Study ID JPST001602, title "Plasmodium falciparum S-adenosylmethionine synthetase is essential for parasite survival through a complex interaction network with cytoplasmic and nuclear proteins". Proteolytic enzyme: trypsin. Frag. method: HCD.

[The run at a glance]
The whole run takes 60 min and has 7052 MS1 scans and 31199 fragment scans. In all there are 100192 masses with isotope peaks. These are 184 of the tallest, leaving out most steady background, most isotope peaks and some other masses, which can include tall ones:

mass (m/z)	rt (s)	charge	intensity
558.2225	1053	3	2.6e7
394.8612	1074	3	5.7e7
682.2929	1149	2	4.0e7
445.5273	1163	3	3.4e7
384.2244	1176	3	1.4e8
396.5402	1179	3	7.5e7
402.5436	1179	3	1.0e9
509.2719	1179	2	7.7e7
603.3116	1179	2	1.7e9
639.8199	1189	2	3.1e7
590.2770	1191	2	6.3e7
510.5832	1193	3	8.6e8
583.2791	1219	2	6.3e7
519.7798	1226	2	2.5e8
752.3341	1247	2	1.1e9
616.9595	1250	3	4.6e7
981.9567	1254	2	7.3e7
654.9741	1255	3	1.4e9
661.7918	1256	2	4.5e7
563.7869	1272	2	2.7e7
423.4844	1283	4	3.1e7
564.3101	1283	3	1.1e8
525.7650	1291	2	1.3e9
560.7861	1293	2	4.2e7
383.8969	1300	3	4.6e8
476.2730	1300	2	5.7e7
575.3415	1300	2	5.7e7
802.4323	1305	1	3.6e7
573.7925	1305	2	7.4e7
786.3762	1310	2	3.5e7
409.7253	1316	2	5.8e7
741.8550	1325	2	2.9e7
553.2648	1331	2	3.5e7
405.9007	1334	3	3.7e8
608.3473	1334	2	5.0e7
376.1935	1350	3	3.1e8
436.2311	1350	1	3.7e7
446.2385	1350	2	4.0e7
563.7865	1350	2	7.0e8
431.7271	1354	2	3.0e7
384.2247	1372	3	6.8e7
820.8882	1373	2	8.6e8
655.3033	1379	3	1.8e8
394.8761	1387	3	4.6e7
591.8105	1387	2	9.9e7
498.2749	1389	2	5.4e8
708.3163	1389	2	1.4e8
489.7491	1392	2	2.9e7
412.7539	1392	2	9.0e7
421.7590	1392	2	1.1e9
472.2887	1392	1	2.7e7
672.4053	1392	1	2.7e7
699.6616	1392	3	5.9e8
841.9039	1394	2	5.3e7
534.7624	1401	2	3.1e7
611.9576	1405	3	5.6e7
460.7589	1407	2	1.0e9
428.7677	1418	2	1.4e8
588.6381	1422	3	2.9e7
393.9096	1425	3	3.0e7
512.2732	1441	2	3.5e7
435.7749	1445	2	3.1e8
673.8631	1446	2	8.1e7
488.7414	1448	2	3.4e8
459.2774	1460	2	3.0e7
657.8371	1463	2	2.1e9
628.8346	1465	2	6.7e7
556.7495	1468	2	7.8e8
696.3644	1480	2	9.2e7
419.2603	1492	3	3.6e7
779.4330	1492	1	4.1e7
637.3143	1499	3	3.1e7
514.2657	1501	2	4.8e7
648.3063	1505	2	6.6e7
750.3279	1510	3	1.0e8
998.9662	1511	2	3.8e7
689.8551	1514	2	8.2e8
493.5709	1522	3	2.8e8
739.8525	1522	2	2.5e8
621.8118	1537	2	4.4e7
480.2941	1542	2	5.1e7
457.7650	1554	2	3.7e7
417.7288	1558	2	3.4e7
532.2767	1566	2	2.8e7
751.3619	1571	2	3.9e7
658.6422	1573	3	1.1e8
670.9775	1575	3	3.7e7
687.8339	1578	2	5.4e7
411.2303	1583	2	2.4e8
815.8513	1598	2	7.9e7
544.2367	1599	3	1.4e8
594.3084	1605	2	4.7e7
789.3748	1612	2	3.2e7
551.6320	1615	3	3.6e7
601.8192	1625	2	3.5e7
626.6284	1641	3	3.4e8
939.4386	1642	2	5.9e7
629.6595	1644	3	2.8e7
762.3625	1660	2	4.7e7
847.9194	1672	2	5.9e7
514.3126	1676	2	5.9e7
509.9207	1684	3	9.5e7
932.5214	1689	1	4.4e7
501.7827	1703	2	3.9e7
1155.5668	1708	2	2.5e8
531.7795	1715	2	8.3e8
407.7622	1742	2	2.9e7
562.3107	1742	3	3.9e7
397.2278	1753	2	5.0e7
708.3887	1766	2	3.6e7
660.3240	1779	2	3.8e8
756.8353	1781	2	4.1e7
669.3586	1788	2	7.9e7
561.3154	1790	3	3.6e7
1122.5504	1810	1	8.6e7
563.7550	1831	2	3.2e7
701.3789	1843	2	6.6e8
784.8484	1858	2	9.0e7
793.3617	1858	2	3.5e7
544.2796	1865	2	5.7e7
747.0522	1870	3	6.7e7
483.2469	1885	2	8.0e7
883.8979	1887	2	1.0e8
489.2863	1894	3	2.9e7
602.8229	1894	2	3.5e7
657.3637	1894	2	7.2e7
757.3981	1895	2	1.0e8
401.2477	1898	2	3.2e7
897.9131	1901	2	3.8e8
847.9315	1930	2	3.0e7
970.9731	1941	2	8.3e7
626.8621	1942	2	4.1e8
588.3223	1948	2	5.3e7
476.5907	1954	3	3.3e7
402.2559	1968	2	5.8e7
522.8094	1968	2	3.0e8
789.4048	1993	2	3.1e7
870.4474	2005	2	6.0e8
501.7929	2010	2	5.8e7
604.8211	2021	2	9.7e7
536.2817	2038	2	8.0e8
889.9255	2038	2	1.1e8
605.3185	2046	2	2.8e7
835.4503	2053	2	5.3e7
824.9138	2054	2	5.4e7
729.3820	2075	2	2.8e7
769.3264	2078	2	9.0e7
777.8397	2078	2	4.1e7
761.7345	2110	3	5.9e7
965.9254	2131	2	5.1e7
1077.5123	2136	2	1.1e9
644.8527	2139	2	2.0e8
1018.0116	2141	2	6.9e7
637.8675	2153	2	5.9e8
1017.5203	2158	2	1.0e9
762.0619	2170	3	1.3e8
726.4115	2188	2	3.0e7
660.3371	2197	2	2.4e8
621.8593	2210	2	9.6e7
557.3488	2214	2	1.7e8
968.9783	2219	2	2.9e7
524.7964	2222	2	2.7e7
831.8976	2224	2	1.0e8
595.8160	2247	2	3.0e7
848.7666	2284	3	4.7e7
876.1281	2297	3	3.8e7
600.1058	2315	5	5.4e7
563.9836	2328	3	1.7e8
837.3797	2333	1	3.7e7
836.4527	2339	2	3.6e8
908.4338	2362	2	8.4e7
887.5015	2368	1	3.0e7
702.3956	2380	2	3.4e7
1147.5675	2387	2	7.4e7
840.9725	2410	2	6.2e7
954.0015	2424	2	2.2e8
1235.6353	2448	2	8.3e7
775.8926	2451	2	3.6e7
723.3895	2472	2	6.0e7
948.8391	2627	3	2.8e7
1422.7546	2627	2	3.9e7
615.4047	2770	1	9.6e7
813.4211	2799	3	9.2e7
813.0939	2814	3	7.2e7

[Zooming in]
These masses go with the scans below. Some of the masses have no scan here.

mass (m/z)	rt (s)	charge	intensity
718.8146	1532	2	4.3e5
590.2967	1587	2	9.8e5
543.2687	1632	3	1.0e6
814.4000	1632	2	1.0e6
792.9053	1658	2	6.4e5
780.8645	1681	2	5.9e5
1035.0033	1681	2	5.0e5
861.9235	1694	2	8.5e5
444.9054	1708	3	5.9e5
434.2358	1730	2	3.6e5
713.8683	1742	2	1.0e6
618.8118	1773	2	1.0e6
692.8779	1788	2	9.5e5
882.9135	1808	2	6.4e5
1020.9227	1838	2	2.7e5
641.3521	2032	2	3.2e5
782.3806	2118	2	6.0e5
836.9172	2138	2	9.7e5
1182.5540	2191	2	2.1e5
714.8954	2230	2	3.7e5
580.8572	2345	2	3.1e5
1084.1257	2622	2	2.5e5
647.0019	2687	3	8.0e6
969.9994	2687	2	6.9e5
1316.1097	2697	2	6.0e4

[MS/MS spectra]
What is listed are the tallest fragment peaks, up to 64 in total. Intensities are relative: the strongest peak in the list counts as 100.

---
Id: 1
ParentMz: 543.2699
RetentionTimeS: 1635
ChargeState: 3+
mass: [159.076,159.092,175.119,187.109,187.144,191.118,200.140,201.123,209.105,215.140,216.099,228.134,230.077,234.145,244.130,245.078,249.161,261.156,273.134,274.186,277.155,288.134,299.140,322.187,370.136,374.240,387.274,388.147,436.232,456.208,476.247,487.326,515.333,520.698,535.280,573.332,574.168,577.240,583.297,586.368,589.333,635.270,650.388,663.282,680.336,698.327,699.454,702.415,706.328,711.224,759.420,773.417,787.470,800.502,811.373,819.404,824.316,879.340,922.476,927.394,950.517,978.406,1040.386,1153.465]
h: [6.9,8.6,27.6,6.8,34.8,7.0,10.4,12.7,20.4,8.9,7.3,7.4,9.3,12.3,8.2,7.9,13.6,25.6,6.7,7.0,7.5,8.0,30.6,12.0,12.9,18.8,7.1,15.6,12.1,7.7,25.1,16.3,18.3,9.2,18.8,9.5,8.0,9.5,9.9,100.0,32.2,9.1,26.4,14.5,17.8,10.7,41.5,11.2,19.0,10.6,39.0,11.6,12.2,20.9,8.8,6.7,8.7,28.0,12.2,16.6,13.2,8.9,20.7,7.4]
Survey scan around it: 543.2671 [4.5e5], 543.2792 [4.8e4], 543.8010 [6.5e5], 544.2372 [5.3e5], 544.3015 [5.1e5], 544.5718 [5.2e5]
Proposed peptide: KEDFDEDVYIINK
Probability correct: 0.90
Ions assigned: b7 (879.340) | y5 (650.388) | y2 (261.156) | y3 (374.240) | y4 (487.326) | b5 (635.270) | b8 (978.406) | y2-17 (244.130)
Probable second peptide in the scan: GDNTIAQLVR/2 at m/z 543.80, with y1 (175.119) | y2 (274.186) | y3 (387.274) | b4 (388.147) | y4 (515.333) | y5 (586.368) | y6 (699.454) | y7 (800.502)

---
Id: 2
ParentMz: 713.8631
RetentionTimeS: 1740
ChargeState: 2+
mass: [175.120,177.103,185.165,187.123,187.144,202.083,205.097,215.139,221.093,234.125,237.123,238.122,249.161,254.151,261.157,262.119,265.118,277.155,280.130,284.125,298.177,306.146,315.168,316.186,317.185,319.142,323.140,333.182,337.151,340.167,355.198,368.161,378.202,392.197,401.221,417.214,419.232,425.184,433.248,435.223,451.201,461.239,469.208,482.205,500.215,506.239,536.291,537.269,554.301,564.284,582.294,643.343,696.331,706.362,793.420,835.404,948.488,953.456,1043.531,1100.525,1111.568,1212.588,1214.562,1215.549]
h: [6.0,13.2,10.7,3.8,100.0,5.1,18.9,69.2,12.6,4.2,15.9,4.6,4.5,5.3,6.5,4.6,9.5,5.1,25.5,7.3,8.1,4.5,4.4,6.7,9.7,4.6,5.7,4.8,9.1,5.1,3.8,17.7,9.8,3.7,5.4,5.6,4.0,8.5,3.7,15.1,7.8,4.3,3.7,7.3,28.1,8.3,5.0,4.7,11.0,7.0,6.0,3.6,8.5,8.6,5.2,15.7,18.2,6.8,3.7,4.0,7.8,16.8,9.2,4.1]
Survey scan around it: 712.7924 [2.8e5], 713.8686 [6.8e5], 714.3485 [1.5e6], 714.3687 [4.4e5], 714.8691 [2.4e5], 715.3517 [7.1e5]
Proposed peptide: TITYIESINMNK
Probability correct: 0.90
Ions assigned: a2 (187.144) | b2 (215.139) | y8 (948.488) | y10 (1212.588) | y7 (835.404) | int(ITY) (378.202) | y6 (706.362) | y4 (506.239) | b3-18 (298.177) | b3 (316.186) | y2 (261.157) | int(SIN) (315.168) | b4-18 (461.239) | y3 (392.197)

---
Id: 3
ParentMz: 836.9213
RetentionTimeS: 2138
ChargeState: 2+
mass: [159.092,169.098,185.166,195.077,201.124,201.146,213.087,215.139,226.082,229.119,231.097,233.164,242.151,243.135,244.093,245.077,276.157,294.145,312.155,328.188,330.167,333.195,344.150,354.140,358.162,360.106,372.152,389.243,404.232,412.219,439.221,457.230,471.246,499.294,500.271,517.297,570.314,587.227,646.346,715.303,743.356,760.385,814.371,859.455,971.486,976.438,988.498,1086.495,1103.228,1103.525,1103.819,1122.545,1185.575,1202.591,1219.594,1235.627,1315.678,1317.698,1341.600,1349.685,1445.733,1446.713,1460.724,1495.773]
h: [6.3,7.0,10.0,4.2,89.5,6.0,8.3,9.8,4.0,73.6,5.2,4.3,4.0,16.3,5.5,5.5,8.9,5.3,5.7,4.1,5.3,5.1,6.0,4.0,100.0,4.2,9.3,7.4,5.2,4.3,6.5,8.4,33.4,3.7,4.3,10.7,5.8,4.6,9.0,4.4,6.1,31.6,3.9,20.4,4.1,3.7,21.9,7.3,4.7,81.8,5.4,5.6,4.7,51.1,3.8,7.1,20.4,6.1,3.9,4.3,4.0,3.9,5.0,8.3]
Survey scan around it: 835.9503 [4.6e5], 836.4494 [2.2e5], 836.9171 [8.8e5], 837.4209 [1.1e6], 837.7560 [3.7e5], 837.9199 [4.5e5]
Proposed peptide: DLELVDEVNEQLEK
Probability correct: 0.99
Ions assigned: b3 (358.162) | a2 (201.124) | y9 (1103.525) | b2 (229.119) | y10 (1202.591) | b4 (471.246) | y6 (760.385) | y8 (988.498) | y7 (859.455) | y11 (1315.678) | int(LE) (243.135) | y4 (517.297) | int(LE-28) (215.139) | int(NEQ) (372.152) | y5 (646.346) | y2 (276.157) | int(ELVD) (457.230) | y3 (389.243) | y9-17 (1086.495) | y6-17 (743.356) | b5 (570.314) | int(DE) (245.077) | int(NE) (244.093) | a3 (330.167) | y10-17 (1185.575) | y4-17 (500.271) | int(LVD) (328.188) | int(QL) (242.151) | int(NE-18) (226.082) | int(NEQ-18) (354.140) | y4-18 (499.294)

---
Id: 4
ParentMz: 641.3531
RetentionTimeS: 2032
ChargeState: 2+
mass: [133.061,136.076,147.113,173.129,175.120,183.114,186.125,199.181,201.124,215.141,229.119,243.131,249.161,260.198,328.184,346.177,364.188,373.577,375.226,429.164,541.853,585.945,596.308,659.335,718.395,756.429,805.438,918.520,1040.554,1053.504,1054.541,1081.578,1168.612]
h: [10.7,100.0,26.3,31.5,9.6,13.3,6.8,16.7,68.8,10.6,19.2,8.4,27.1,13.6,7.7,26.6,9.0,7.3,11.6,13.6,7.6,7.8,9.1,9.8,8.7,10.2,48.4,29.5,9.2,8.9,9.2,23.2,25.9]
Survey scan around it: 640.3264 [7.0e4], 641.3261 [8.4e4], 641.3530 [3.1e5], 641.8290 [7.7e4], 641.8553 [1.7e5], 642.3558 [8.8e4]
Proposed peptide: ISYISTLEDLK
Probability correct: 0.99
Ions assigned: imm. Y (136.076) | b2 (201.124) | y7 (805.438) | a2 (173.129) | y8 (918.520) | b3-18 (346.177) | y1 (147.113) | y10 (1168.612) | y9 (1081.578) | int(DL) (229.119) | y2 (260.198) | b2-18 (183.114) | y3 (375.226) | int(TL) (215.141) | b3 (364.188) | y6 (718.395)

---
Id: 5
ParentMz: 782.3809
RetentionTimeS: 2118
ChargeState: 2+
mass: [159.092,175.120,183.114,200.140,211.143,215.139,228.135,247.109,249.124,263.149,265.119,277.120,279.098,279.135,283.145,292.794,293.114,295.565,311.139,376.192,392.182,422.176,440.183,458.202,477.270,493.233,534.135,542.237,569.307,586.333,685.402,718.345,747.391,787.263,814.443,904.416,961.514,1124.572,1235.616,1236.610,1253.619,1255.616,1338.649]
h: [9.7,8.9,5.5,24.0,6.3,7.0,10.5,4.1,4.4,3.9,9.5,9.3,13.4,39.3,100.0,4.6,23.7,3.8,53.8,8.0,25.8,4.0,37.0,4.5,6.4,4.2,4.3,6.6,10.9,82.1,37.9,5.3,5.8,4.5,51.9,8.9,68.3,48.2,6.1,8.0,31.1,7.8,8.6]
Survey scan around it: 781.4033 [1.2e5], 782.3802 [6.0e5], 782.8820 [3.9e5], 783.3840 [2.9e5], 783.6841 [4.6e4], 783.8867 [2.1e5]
Proposed peptide: FYEYFEVPLNSR
Probability correct: 0.99
Ions assigned: a2 (283.145) | y5 (586.333) | y8 (961.514) | b2 (311.139) | y7 (814.443) | y9 (1124.572) | y6 (685.402) | b3 (440.183) | y10 (1253.619) | int(LN-28) (200.140) | int(YE) (293.114) | y5-17 (569.307) | int(LN) (228.135) | int(YE-28) (265.119) | int(FE) (277.120) | y1 (175.120) | y10-18 isotope (1236.610) | y3 (376.192) | int(PL) (211.143) | y10-18 (1235.616) | int(FE-28) (249.124) | b3-18 (422.176)

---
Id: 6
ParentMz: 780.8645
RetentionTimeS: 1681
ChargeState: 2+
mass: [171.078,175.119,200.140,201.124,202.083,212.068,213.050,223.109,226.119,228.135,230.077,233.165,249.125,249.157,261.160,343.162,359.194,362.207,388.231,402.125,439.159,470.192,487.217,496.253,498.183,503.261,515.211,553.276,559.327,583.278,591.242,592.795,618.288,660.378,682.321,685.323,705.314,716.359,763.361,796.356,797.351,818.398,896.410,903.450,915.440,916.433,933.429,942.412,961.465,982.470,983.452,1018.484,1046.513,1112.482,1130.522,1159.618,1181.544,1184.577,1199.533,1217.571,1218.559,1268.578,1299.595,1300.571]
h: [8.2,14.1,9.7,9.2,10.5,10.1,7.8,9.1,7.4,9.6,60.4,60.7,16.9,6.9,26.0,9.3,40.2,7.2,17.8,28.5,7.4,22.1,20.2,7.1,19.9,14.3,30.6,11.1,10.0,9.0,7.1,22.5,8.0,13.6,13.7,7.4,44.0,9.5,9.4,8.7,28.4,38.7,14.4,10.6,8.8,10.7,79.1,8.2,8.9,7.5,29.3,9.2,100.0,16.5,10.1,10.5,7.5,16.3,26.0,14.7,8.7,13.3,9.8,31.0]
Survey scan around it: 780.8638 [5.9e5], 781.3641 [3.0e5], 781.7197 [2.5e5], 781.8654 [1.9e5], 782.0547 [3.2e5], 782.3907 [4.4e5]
Proposed peptide: GDDNIIDISDDNVR
Probability correct: 0.99
Ions assigned: y9 (1046.513) | y8 (933.429) | y6 (705.314) | y7 (818.398) | b5 (515.211) | b4 (402.125) | a5 (487.217) | b5-17 (498.183) | y3 (388.231) | y4 (503.261) | y1 (175.119) | int(DNI) (343.162) | y5 (618.288)

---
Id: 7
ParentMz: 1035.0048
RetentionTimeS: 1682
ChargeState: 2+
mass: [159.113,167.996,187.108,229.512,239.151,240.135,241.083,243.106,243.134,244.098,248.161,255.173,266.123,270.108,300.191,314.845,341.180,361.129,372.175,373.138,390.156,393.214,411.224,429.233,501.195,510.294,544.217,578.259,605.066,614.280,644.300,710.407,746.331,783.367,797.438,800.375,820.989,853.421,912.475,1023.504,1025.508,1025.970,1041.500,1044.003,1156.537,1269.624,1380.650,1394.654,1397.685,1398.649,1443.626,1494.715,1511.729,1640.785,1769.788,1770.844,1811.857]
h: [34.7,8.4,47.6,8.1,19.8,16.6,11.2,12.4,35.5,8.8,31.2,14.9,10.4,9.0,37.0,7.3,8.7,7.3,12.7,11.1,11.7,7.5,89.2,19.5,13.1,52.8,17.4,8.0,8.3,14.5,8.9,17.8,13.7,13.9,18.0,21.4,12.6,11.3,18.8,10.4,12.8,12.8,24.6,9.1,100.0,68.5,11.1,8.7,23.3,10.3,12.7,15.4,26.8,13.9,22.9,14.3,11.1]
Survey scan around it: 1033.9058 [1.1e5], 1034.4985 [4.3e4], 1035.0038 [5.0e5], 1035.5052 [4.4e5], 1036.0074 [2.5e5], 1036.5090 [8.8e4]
Proposed peptide: SVIEENQIDEDSSIVYTK
Probability correct: 0.99
Ions assigned: y10 (1156.537) | y3 (411.224) | y11 (1269.624) | y4 (510.294) | b2 (187.108) | b3 (300.191) | int(IE) (243.134) | a2 (159.113) | y2 (248.161) | y13 (1511.729) | y9 (1041.500) | y12 (1397.685) | y15 (1769.788) | b7 (800.375) | b4 (429.233) | y8 (912.475) | y7 (797.438) | y6 (710.407) | y13-17 (1494.715) | b7-17 (783.367) | y14 (1640.785) | int(EENQ) (501.195) | int(IEE) (372.175) | int(EEN) (373.138) | y12-17 (1380.650) | y9-18 (1023.504) | y3-18 (393.214)

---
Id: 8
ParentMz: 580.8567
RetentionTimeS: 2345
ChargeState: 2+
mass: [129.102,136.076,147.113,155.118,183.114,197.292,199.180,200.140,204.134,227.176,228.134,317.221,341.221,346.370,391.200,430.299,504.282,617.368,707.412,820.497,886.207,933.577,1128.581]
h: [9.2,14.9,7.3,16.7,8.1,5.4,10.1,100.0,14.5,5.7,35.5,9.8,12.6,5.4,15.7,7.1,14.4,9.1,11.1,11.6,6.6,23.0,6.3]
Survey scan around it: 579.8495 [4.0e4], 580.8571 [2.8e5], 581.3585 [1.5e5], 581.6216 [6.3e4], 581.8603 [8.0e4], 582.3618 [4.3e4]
Proposed peptide: NIILNYLIGK
Probability correct: 0.99
Ions assigned: a2 (200.140) | b2 (228.134) | y8 (933.577) | int(LNY) (391.200) | imm. Y (136.076) | y2 (204.134) | int(ILNY) (504.282) | b3 (341.221) | y7 (820.497) | y6 (707.412) | int(II-28) (199.180) | y3 (317.221) | y1-18 (129.102) | y1 (147.113) | y4 (430.299) | int(II) (227.176)

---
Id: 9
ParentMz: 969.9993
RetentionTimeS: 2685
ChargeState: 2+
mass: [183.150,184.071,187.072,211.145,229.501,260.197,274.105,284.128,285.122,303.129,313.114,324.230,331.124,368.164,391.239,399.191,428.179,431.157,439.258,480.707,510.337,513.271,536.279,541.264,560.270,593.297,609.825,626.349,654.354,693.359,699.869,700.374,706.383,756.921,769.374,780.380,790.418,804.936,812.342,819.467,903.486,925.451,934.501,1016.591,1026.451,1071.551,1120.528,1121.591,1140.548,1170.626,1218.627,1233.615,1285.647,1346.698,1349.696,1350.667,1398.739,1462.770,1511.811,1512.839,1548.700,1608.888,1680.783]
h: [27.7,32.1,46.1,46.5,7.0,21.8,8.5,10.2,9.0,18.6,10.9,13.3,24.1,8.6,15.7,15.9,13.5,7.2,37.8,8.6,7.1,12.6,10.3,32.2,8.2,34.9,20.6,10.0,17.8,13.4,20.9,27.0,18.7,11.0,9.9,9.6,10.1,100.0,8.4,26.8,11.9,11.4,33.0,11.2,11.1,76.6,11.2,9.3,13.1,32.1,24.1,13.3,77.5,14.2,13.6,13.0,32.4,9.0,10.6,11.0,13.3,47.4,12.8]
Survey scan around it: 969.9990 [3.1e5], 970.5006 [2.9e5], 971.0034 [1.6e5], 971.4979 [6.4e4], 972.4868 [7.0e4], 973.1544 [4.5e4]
Proposed peptide: GSGEPLIDVHDLISDMIK
Probability correct: 0.99
Ions assigned: y14^2+ (804.936) | y11 (1285.647) | y9 (1071.551) | int(PL) (211.145) | int(GE) (187.072) | int(PLID) (439.258) | y5 (593.297) | y8 (934.501) | y12 (1398.739) | b6 (541.264) | b3-18 (184.071) | y10 (1170.626) | int(PL-28) (183.150) | y12^2+ isotope (700.374) | y7 (819.467) | b4 (331.124) | y2 (260.197) | y12^2+ (699.869) | y6 (706.383) | a4 (303.129) | b7 (654.354) | y3 (391.239) | b13 (1346.698) | b5 (428.179) | b12 (1233.615) | int(PLI) (324.230) | a6 (513.271) | b11 (1120.528) | b4-18 (313.114) | y13 (1511.811) | y9^2+ (536.279) | a7 (626.349) | b8 (769.374) | int(SGE) (274.105)

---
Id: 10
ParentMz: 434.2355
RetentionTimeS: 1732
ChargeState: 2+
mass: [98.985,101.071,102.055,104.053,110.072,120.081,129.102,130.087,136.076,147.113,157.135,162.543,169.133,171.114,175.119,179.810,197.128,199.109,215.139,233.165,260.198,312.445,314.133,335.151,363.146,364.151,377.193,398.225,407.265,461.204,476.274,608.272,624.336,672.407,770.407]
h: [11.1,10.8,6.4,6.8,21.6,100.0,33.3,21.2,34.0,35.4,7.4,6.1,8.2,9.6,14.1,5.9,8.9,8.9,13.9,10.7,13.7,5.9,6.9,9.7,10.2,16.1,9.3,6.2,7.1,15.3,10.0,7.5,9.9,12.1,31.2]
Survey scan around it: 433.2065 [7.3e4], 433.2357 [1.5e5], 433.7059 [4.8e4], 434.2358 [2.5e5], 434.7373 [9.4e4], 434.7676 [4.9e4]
Proposed peptide: PTDFFIK
Probability correct: 0.99
Ions assigned: imm. F (120.081) | y1 (147.113) | y1-18 (129.102) | y6 (770.407) | y1-17 (130.087) | int(TDF) (364.151) | b4 (461.204) | y2 (260.198) | a2 (171.114) | y6-17^2+ (377.193) | b2 (199.109) | b5 (608.272) | y3 (407.265) | b3 (314.133)

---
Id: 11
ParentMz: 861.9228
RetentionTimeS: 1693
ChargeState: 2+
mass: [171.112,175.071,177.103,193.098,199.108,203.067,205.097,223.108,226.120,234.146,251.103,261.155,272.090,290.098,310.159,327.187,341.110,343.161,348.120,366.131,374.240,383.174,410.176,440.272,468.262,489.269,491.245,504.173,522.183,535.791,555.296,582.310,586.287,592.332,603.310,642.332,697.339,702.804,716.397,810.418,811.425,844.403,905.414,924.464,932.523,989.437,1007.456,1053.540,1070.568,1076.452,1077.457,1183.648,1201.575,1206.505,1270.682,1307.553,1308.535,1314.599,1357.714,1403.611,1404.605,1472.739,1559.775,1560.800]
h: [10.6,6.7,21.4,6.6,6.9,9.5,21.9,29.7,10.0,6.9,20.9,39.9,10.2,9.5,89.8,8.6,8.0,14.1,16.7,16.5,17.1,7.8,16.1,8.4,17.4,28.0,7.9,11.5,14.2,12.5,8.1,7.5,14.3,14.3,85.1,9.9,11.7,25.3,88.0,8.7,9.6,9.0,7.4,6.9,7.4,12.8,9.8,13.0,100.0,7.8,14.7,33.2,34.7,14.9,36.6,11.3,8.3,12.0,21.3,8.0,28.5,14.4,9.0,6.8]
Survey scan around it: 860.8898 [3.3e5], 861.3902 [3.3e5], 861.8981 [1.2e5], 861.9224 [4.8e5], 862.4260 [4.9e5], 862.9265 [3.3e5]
Proposed peptide: YSDSSIK[Biotin]INDLNK
Probability correct: 0.90
Ions assigned: y7 (1070.568) | y6 (716.397) | y5 (603.310) | y2 (261.155) | y9 (1270.682) | y8 (1183.648) | a2 (223.108) | y4 (489.269) | y10 (1357.714) | b2 (251.103) | int(IK[Biotin]) (468.262) | y3 (374.240) | b3-18 (348.120) | b3 (366.131) | y11 (1472.739) | y8^2+ (592.332) | y5-17 (586.287) | b5-18 (522.183) | int(IND) (343.161) | y7-17 (1053.540) | b7-18 (989.437) | y7^2+ (535.791) | int(K[Biotin]IND) (697.339) | int(SDS-18) (272.090) | int(SSIK[Biotin]) (642.332) | b7 (1007.456) | int(SDS) (290.098) | int(SD) (203.067) | y12 (1559.775) | int(IK[Biotin]-28) (440.272) | int(SIK[Biotin]) (555.296) | int(K[Biotin]IN) (582.310) | int(SS) (175.071)

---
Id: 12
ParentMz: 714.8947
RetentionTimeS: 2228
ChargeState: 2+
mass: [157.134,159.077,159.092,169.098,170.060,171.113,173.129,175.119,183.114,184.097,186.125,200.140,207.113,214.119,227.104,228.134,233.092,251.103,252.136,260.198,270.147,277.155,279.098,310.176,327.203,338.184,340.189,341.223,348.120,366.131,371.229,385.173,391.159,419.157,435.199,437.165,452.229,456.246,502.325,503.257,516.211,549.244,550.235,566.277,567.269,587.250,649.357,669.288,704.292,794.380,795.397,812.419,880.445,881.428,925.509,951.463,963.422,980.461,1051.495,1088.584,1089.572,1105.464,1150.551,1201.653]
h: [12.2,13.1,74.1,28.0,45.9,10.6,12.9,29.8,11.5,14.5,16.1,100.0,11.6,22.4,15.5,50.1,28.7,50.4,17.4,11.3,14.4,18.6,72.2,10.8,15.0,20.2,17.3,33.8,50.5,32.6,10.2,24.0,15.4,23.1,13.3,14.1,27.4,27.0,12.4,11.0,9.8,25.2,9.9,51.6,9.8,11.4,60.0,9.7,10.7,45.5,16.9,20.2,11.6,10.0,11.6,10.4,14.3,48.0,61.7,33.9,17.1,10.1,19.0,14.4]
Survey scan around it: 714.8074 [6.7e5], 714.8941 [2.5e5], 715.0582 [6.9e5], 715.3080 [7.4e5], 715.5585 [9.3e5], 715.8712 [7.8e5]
Proposed peptide: NLIYLYPEIYK
Probability correct: 0.99
Ions assigned: a2 (200.140) | y5 (649.357) | b2 (228.134) | y8 (1088.584) | b3 (341.223) | y6 (812.419) | int(PEI) (340.189) | y6-17 (795.397) | y9 (1201.653) | y7 (925.509) | y2 (310.176)

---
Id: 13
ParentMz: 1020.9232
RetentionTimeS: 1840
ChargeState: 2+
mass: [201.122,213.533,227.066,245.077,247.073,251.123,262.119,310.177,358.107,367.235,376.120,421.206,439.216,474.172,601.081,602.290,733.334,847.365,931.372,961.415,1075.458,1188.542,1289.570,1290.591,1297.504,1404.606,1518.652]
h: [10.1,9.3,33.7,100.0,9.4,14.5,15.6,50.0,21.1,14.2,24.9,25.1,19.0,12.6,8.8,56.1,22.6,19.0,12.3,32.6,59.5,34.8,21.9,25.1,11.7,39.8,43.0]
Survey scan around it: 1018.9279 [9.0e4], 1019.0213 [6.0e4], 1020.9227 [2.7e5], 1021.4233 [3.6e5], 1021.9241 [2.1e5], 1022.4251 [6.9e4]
Proposed peptide: EDMFNDTLNNNMYEYK
Probability correct: 0.99
Ions assigned: b2 (245.077) | y8 (1075.458) | y4 (602.290) | y2 (310.177) | y12 (1518.652) | y11 (1404.606) | y9 (1188.542) | b2-18 (227.066) | y7 (961.415) | y3-18 (421.206) | b3 (376.120) | y5 (733.334) | y10 (1289.570) | b3-18 (358.107) | y3 (439.216) | y6 (847.365) | int(FN) (262.119)

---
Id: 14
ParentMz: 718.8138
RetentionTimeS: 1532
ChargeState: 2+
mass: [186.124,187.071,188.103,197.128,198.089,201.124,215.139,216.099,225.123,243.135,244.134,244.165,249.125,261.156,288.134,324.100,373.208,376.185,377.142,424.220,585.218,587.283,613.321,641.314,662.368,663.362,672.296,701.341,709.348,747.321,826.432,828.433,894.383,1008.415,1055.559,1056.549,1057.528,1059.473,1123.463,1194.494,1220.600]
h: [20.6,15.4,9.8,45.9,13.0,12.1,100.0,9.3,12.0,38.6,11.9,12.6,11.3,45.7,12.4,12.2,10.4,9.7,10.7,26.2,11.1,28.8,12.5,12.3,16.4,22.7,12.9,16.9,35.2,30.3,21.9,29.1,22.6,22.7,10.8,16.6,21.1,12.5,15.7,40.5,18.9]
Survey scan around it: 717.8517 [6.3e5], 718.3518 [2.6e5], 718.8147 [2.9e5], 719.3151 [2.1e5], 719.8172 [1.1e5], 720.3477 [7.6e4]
Proposed peptide: ELADNFC[Carbamidomethyl]YYNK
Probability correct: 0.99
Ions assigned: a2 (215.139) | y2 (261.156) | y9 (1194.494) | b2 (243.135) | y5 (747.321) | y4 (587.283) | y3 (424.220) | y6 (894.383) | y8 (1123.463) | int(AD) (187.071) | b6-18 (672.296) | int(C[Carbamidomethyl]Y) (324.100) | b2-18 (225.123)

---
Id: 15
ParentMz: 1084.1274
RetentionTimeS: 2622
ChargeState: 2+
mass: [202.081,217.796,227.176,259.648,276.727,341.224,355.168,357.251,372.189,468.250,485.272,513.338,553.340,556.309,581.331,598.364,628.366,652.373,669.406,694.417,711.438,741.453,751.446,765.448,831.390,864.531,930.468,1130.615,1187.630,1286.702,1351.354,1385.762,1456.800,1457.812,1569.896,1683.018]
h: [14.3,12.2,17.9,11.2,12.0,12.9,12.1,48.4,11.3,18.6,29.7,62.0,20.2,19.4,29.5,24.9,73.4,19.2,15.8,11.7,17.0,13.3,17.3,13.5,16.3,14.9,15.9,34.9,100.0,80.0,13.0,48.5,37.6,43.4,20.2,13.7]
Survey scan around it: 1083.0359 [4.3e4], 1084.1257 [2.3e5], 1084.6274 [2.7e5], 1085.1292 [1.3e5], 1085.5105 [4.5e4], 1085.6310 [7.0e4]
Proposed peptide: ILNSGLLAVVGPYEIN[Deamidated]GVPLK
Probability correct: 0.99
Ions assigned: y11 (1187.630) | y12 (1286.702) | y6 (628.366) | y5 (513.338) | y13 (1385.762) | y3 (357.251) | y14 isotope (1457.812) | y14 (1456.800) | y10 (1130.615) | b5 (485.272) | b6-17 (581.331) | b6 (598.364) | y15 (1569.896) | b5-17 (468.250) | b2 (227.176) | b7 (711.438) | b9-17 (864.531) | int(NS) (202.081) | b8-17 (765.448) | y7 (741.453) | b3 (341.224) | b7-17 (694.417) | int(LNSG) (372.189)

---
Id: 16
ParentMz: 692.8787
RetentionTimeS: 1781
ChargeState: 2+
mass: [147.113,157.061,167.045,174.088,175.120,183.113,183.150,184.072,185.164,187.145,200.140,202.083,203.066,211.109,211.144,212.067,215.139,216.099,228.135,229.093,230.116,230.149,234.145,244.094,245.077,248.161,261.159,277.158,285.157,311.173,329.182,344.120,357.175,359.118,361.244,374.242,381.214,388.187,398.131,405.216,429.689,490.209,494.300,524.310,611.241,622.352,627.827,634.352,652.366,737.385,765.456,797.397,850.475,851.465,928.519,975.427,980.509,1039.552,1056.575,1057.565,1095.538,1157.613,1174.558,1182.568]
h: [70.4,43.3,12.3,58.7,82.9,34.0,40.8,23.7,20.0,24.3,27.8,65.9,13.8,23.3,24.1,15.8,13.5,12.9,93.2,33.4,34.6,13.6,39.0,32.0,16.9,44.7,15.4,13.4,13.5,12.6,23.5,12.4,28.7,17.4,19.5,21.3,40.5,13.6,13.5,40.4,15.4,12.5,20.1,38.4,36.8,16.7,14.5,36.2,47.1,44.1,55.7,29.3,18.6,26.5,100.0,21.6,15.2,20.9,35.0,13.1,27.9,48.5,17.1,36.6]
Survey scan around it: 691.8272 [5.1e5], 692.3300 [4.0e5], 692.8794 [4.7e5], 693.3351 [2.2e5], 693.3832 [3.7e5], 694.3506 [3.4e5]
Proposed peptide: INTQYIQYITK
Probability correct: 0.99
Ions assigned: y7 (928.519) | b2 (228.135) | y1 (147.113) | y6 (765.456) | y9 (1157.613) | y5 (652.366) | y2 (248.161) | int(QYI) (405.216) | y4 (524.310) | y5-18 (634.352) | y8 (1056.575) | a2 (200.140) | b3 (329.182) | b2-17 (211.109) | y8-17 (1039.552) | y3 (361.244) | y10-17^2+ (627.827) | y2-18 (230.149) | b3-18 (311.173)
Probable second peptide in the scan: NSSDEIDQIFSK/2 at m/z 691.83, with b2 (202.083) | y2 (234.145) | y3 (381.214) | y4 (494.300) | y6 (737.385) | y7 (850.475)

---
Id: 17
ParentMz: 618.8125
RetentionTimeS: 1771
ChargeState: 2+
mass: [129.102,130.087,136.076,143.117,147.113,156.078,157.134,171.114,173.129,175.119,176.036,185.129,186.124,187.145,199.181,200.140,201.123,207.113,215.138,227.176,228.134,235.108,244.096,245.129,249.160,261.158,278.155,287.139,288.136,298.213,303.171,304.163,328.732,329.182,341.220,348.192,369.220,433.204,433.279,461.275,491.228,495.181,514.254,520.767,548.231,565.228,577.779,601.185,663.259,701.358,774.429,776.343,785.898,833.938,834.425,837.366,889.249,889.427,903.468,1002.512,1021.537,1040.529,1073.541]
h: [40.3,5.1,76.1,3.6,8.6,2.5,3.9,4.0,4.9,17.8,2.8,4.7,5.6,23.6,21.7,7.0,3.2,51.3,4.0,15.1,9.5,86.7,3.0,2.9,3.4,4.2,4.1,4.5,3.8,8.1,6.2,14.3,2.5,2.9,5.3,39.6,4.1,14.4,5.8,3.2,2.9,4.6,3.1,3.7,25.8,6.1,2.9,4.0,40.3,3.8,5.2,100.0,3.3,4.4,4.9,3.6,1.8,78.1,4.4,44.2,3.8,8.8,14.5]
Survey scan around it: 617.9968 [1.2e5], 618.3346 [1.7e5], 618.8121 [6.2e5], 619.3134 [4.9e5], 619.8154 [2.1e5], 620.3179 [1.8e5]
Proposed peptide: YALLLDDEER
Probability correct: 0.99
Ions assigned: y6 (776.343) | b2 (235.108) | y7 (889.427) | imm. Y (136.076) | a2 (207.113) | y8 (1002.512) | y5 (663.259) | b3 (348.192) | y4 (548.231) | int(LL-28) (199.181) | y1 (175.119) | int(LL) (227.176) | y9 (1073.541) | y3 (433.204) | y2 (304.163) | int(ALL) (298.213) | a4 (433.279) | int(AL) (185.129) | int(AL-28) (157.134) | b4 (461.275)

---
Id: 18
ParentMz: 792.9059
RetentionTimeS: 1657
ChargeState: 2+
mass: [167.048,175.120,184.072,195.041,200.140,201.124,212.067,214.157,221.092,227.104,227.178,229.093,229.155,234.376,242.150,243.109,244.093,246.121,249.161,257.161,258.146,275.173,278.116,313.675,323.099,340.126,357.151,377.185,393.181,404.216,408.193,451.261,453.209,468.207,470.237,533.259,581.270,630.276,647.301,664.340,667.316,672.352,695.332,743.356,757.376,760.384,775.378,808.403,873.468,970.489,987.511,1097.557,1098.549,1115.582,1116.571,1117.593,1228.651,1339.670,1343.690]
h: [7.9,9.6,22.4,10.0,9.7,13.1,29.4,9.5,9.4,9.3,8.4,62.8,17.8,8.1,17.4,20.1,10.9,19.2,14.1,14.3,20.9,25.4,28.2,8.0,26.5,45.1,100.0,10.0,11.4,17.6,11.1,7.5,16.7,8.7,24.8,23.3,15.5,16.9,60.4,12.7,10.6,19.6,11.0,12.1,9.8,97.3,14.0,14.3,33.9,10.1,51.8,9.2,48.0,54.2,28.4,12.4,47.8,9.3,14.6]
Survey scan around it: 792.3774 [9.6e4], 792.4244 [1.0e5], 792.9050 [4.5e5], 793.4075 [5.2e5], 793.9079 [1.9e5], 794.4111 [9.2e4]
Proposed peptide: NNQLQNILNEEQK
Probability correct: 0.99
Ions assigned: b3 (357.151) | y6 (760.384) | b2 (229.093) | y5 (647.301) | y9 (1115.582) | y8 (987.511) | y9-17 (1098.549) | y10 (1228.651) | b3-17 (340.126) | y7 (873.468) | b2-17 (212.067) | y2 (275.173) | b4 (470.237) | y4 (533.259) | y2-17 (258.146) | int(NQ) (243.109) | y3 (404.216) | int(QL) (242.150) | y5-17 (630.276) | b4-17 (453.209) | b5-17 (581.270) | y2-18 (257.161) | b7-17 (808.403) | y6-17 (743.356) | int(NE) (244.093) | y8-17 (970.489) | int(QL-28) (214.157) | y9-18 (1097.557)

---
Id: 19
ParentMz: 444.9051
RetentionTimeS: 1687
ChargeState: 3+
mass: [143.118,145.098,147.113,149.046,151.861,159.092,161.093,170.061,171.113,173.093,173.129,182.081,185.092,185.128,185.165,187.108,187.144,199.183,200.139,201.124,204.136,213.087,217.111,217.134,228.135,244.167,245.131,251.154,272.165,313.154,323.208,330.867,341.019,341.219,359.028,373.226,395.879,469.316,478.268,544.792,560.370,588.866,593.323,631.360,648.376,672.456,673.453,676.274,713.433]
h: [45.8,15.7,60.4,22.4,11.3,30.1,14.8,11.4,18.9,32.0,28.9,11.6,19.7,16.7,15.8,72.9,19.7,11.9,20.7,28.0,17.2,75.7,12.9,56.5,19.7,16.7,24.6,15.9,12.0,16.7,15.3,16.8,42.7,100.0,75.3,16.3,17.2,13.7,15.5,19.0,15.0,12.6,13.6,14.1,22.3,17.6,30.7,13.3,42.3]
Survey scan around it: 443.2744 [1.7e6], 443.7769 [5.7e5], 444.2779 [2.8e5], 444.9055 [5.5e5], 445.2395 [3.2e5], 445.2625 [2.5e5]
Proposed peptide: FPPDYPFKPPK
Probability correct: 0.99
Ions assigned: y3 (341.219) | y1 (147.113) | a2 (217.134) | y6 (713.433) | b2 (245.131) | y9^2+ (544.792) | y3^2+ (171.113) | y2 (244.167) | int(PFK) (373.226) | y3-18 (323.208) | y4 (469.316) | y10^2+ (593.323)

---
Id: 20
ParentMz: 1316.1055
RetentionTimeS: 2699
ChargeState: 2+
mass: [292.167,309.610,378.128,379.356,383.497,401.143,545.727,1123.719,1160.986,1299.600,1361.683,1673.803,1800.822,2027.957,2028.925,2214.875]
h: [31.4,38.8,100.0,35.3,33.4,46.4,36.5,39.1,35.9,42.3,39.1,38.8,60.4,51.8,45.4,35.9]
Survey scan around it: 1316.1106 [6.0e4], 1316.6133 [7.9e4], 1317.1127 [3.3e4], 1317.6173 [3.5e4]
Proposed peptide: DDFLLNLEENEENSFLEYEIR
Probability correct: 0.60
Alternative assignments: anything else (prob. 0.40)
Ions assigned: b3 (378.128) | y14 (1800.822) | y16 (2027.957) | y10 (1299.600)

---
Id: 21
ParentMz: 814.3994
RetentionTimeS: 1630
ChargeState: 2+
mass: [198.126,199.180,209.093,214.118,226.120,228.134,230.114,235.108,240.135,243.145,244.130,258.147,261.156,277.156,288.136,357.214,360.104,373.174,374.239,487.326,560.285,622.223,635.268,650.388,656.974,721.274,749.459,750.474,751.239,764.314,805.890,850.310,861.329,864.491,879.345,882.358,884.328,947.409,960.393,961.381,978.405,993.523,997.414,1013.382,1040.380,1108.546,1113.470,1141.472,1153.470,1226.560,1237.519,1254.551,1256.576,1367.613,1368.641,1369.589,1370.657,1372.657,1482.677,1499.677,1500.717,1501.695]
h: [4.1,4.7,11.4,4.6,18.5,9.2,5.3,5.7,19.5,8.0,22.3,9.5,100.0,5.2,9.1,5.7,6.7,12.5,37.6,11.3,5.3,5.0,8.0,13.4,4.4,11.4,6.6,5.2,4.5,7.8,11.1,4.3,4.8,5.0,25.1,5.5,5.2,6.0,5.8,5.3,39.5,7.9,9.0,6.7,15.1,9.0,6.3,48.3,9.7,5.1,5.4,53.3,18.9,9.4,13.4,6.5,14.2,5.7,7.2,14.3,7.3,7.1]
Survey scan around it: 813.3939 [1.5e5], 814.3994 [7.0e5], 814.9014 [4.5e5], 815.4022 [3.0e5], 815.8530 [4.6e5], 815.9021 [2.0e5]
The same neutral mass as scan 1, at another charge and at about the same time. The peaks in common include scan 1's b5, b7, b8, y2, y3, y4 and y5.
Proposed peptide: KEDFDEDVYIINK
Probability correct: 0.99
Ions assigned: y2 (261.156) | b10 (1254.551) | b9 (1141.472) | b8 (978.405) | y3 (374.239) | b7 (879.345) | y2-17 (244.130) | b2-18 (240.135) | y12 (1499.677) | y11 (1370.657) | y5 (650.388) | b3 (373.174) | y4 (487.326) | precursor-17^2+ (805.890) | b2 (258.147) | b11 (1367.613) | int(IN) (228.134) | y9 (1108.546) | y2-18 (243.145) | b5 (635.268) | y8 (993.523) | b6 (764.314) | y12-17 (1482.677) | int(DED) (360.104) | y6 (749.459) | a9 (1113.470) | b8-18 (960.393) | y3-17 (357.214) | b10-17 (1237.519) | b8-17 (961.381) | int(YI) (277.156) | a10 (1226.560) | y7 (864.491) | b7-18 (861.329)

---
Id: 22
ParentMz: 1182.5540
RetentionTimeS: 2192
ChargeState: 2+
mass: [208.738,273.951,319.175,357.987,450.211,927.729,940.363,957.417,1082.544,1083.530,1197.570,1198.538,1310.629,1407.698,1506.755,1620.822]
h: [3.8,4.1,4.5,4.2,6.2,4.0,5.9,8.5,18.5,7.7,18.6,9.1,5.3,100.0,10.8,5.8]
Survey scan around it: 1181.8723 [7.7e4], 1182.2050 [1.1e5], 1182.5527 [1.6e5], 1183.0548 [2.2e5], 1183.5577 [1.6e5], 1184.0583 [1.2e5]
Proposed peptide: GWEQNENVPLN[Deamidated]NIEYIMSGR
Probability correct: 0.80
Alternative assignments: GWEQNENVPLNN[Deamidated]IEYIMSGR (prob. 0.05)
Positional isomers that this scan does not fully resolve.
Ions assigned (top candidate): y12 (1407.698) | y10 (1197.570) | y9 (1082.544) | y13 (1506.755) | b8 (957.417) | y4 (450.211) | b8-17 (940.363) | y14 (1620.822) | y11 (1310.629) | y3 (319.175)

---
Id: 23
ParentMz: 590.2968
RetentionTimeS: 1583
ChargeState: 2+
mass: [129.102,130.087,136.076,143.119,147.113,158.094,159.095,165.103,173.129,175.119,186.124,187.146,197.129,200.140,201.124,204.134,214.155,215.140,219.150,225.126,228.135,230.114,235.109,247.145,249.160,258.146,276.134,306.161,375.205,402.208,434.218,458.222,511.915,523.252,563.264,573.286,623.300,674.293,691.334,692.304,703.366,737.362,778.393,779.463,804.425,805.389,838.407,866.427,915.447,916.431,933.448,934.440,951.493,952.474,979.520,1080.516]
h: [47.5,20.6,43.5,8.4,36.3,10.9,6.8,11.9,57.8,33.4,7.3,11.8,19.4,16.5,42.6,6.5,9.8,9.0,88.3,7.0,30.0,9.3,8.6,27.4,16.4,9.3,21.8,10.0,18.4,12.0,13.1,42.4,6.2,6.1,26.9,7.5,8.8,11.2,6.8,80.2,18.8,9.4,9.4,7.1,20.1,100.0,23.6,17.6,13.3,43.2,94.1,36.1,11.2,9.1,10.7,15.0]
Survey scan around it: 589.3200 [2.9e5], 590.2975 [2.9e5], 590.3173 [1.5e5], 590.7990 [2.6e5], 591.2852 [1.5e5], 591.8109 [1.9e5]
Proposed peptide: VFQIEEQMR
Probability correct: 0.99
Ions assigned: y6 (805.389) | y7 (933.448) | a2 (219.150) | y5 (692.304) | y7-17 (916.431) | y7-18^2+ (458.222) | y1 (175.119) | b2 (247.145) | y4 (563.264) | int(FQ) (276.134) | b3 (375.205) | y8 (1080.516) | y7-18 (915.447) | y3 (434.218) | y5-18 (674.293) | y1-17 (158.094) | y2 (306.161)

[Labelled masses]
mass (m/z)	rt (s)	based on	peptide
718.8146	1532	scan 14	ELADNFC[Carbamidomethyl]YYNK
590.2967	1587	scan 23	VFQIEEQMR
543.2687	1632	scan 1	KEDFDEDVYIINK
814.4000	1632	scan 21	KEDFDEDVYIINK
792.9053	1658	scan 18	NNQLQNILNEEQK
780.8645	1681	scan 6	GDDNIIDISDDNVR
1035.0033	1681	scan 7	SVIEENQIDEDSSIVYTK
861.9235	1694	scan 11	YSDSSIK[Biotin]INDLNK
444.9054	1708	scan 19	FPPDYPFKPPK
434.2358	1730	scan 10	PTDFFIK
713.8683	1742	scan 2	TITYIESINMNK
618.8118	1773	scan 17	YALLLDDEER
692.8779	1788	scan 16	INTQYIQYITK
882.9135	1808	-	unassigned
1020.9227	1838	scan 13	EDMFNDTLNNNMYEYK
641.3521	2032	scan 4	ISYISTLEDLK
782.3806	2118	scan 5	FYEYFEVPLNSR
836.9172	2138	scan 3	DLELVDEVNEQLEK
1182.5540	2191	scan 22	GWEQNENVPLN[Deamidated]NIEYIMSGR (site uncertain)
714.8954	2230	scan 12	NLIYLYPEIYK
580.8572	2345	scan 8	NIILNYLIGK
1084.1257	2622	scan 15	ILNSGLLAVVGPYEIN[Deamidated]GVPLK
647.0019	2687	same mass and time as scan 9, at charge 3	GSGEPLIDVHDLISDMIK
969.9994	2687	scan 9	GSGEPLIDVHDLISDMIK
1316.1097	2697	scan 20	DDFLLNLEENEENSFLEYEIR (uncertain)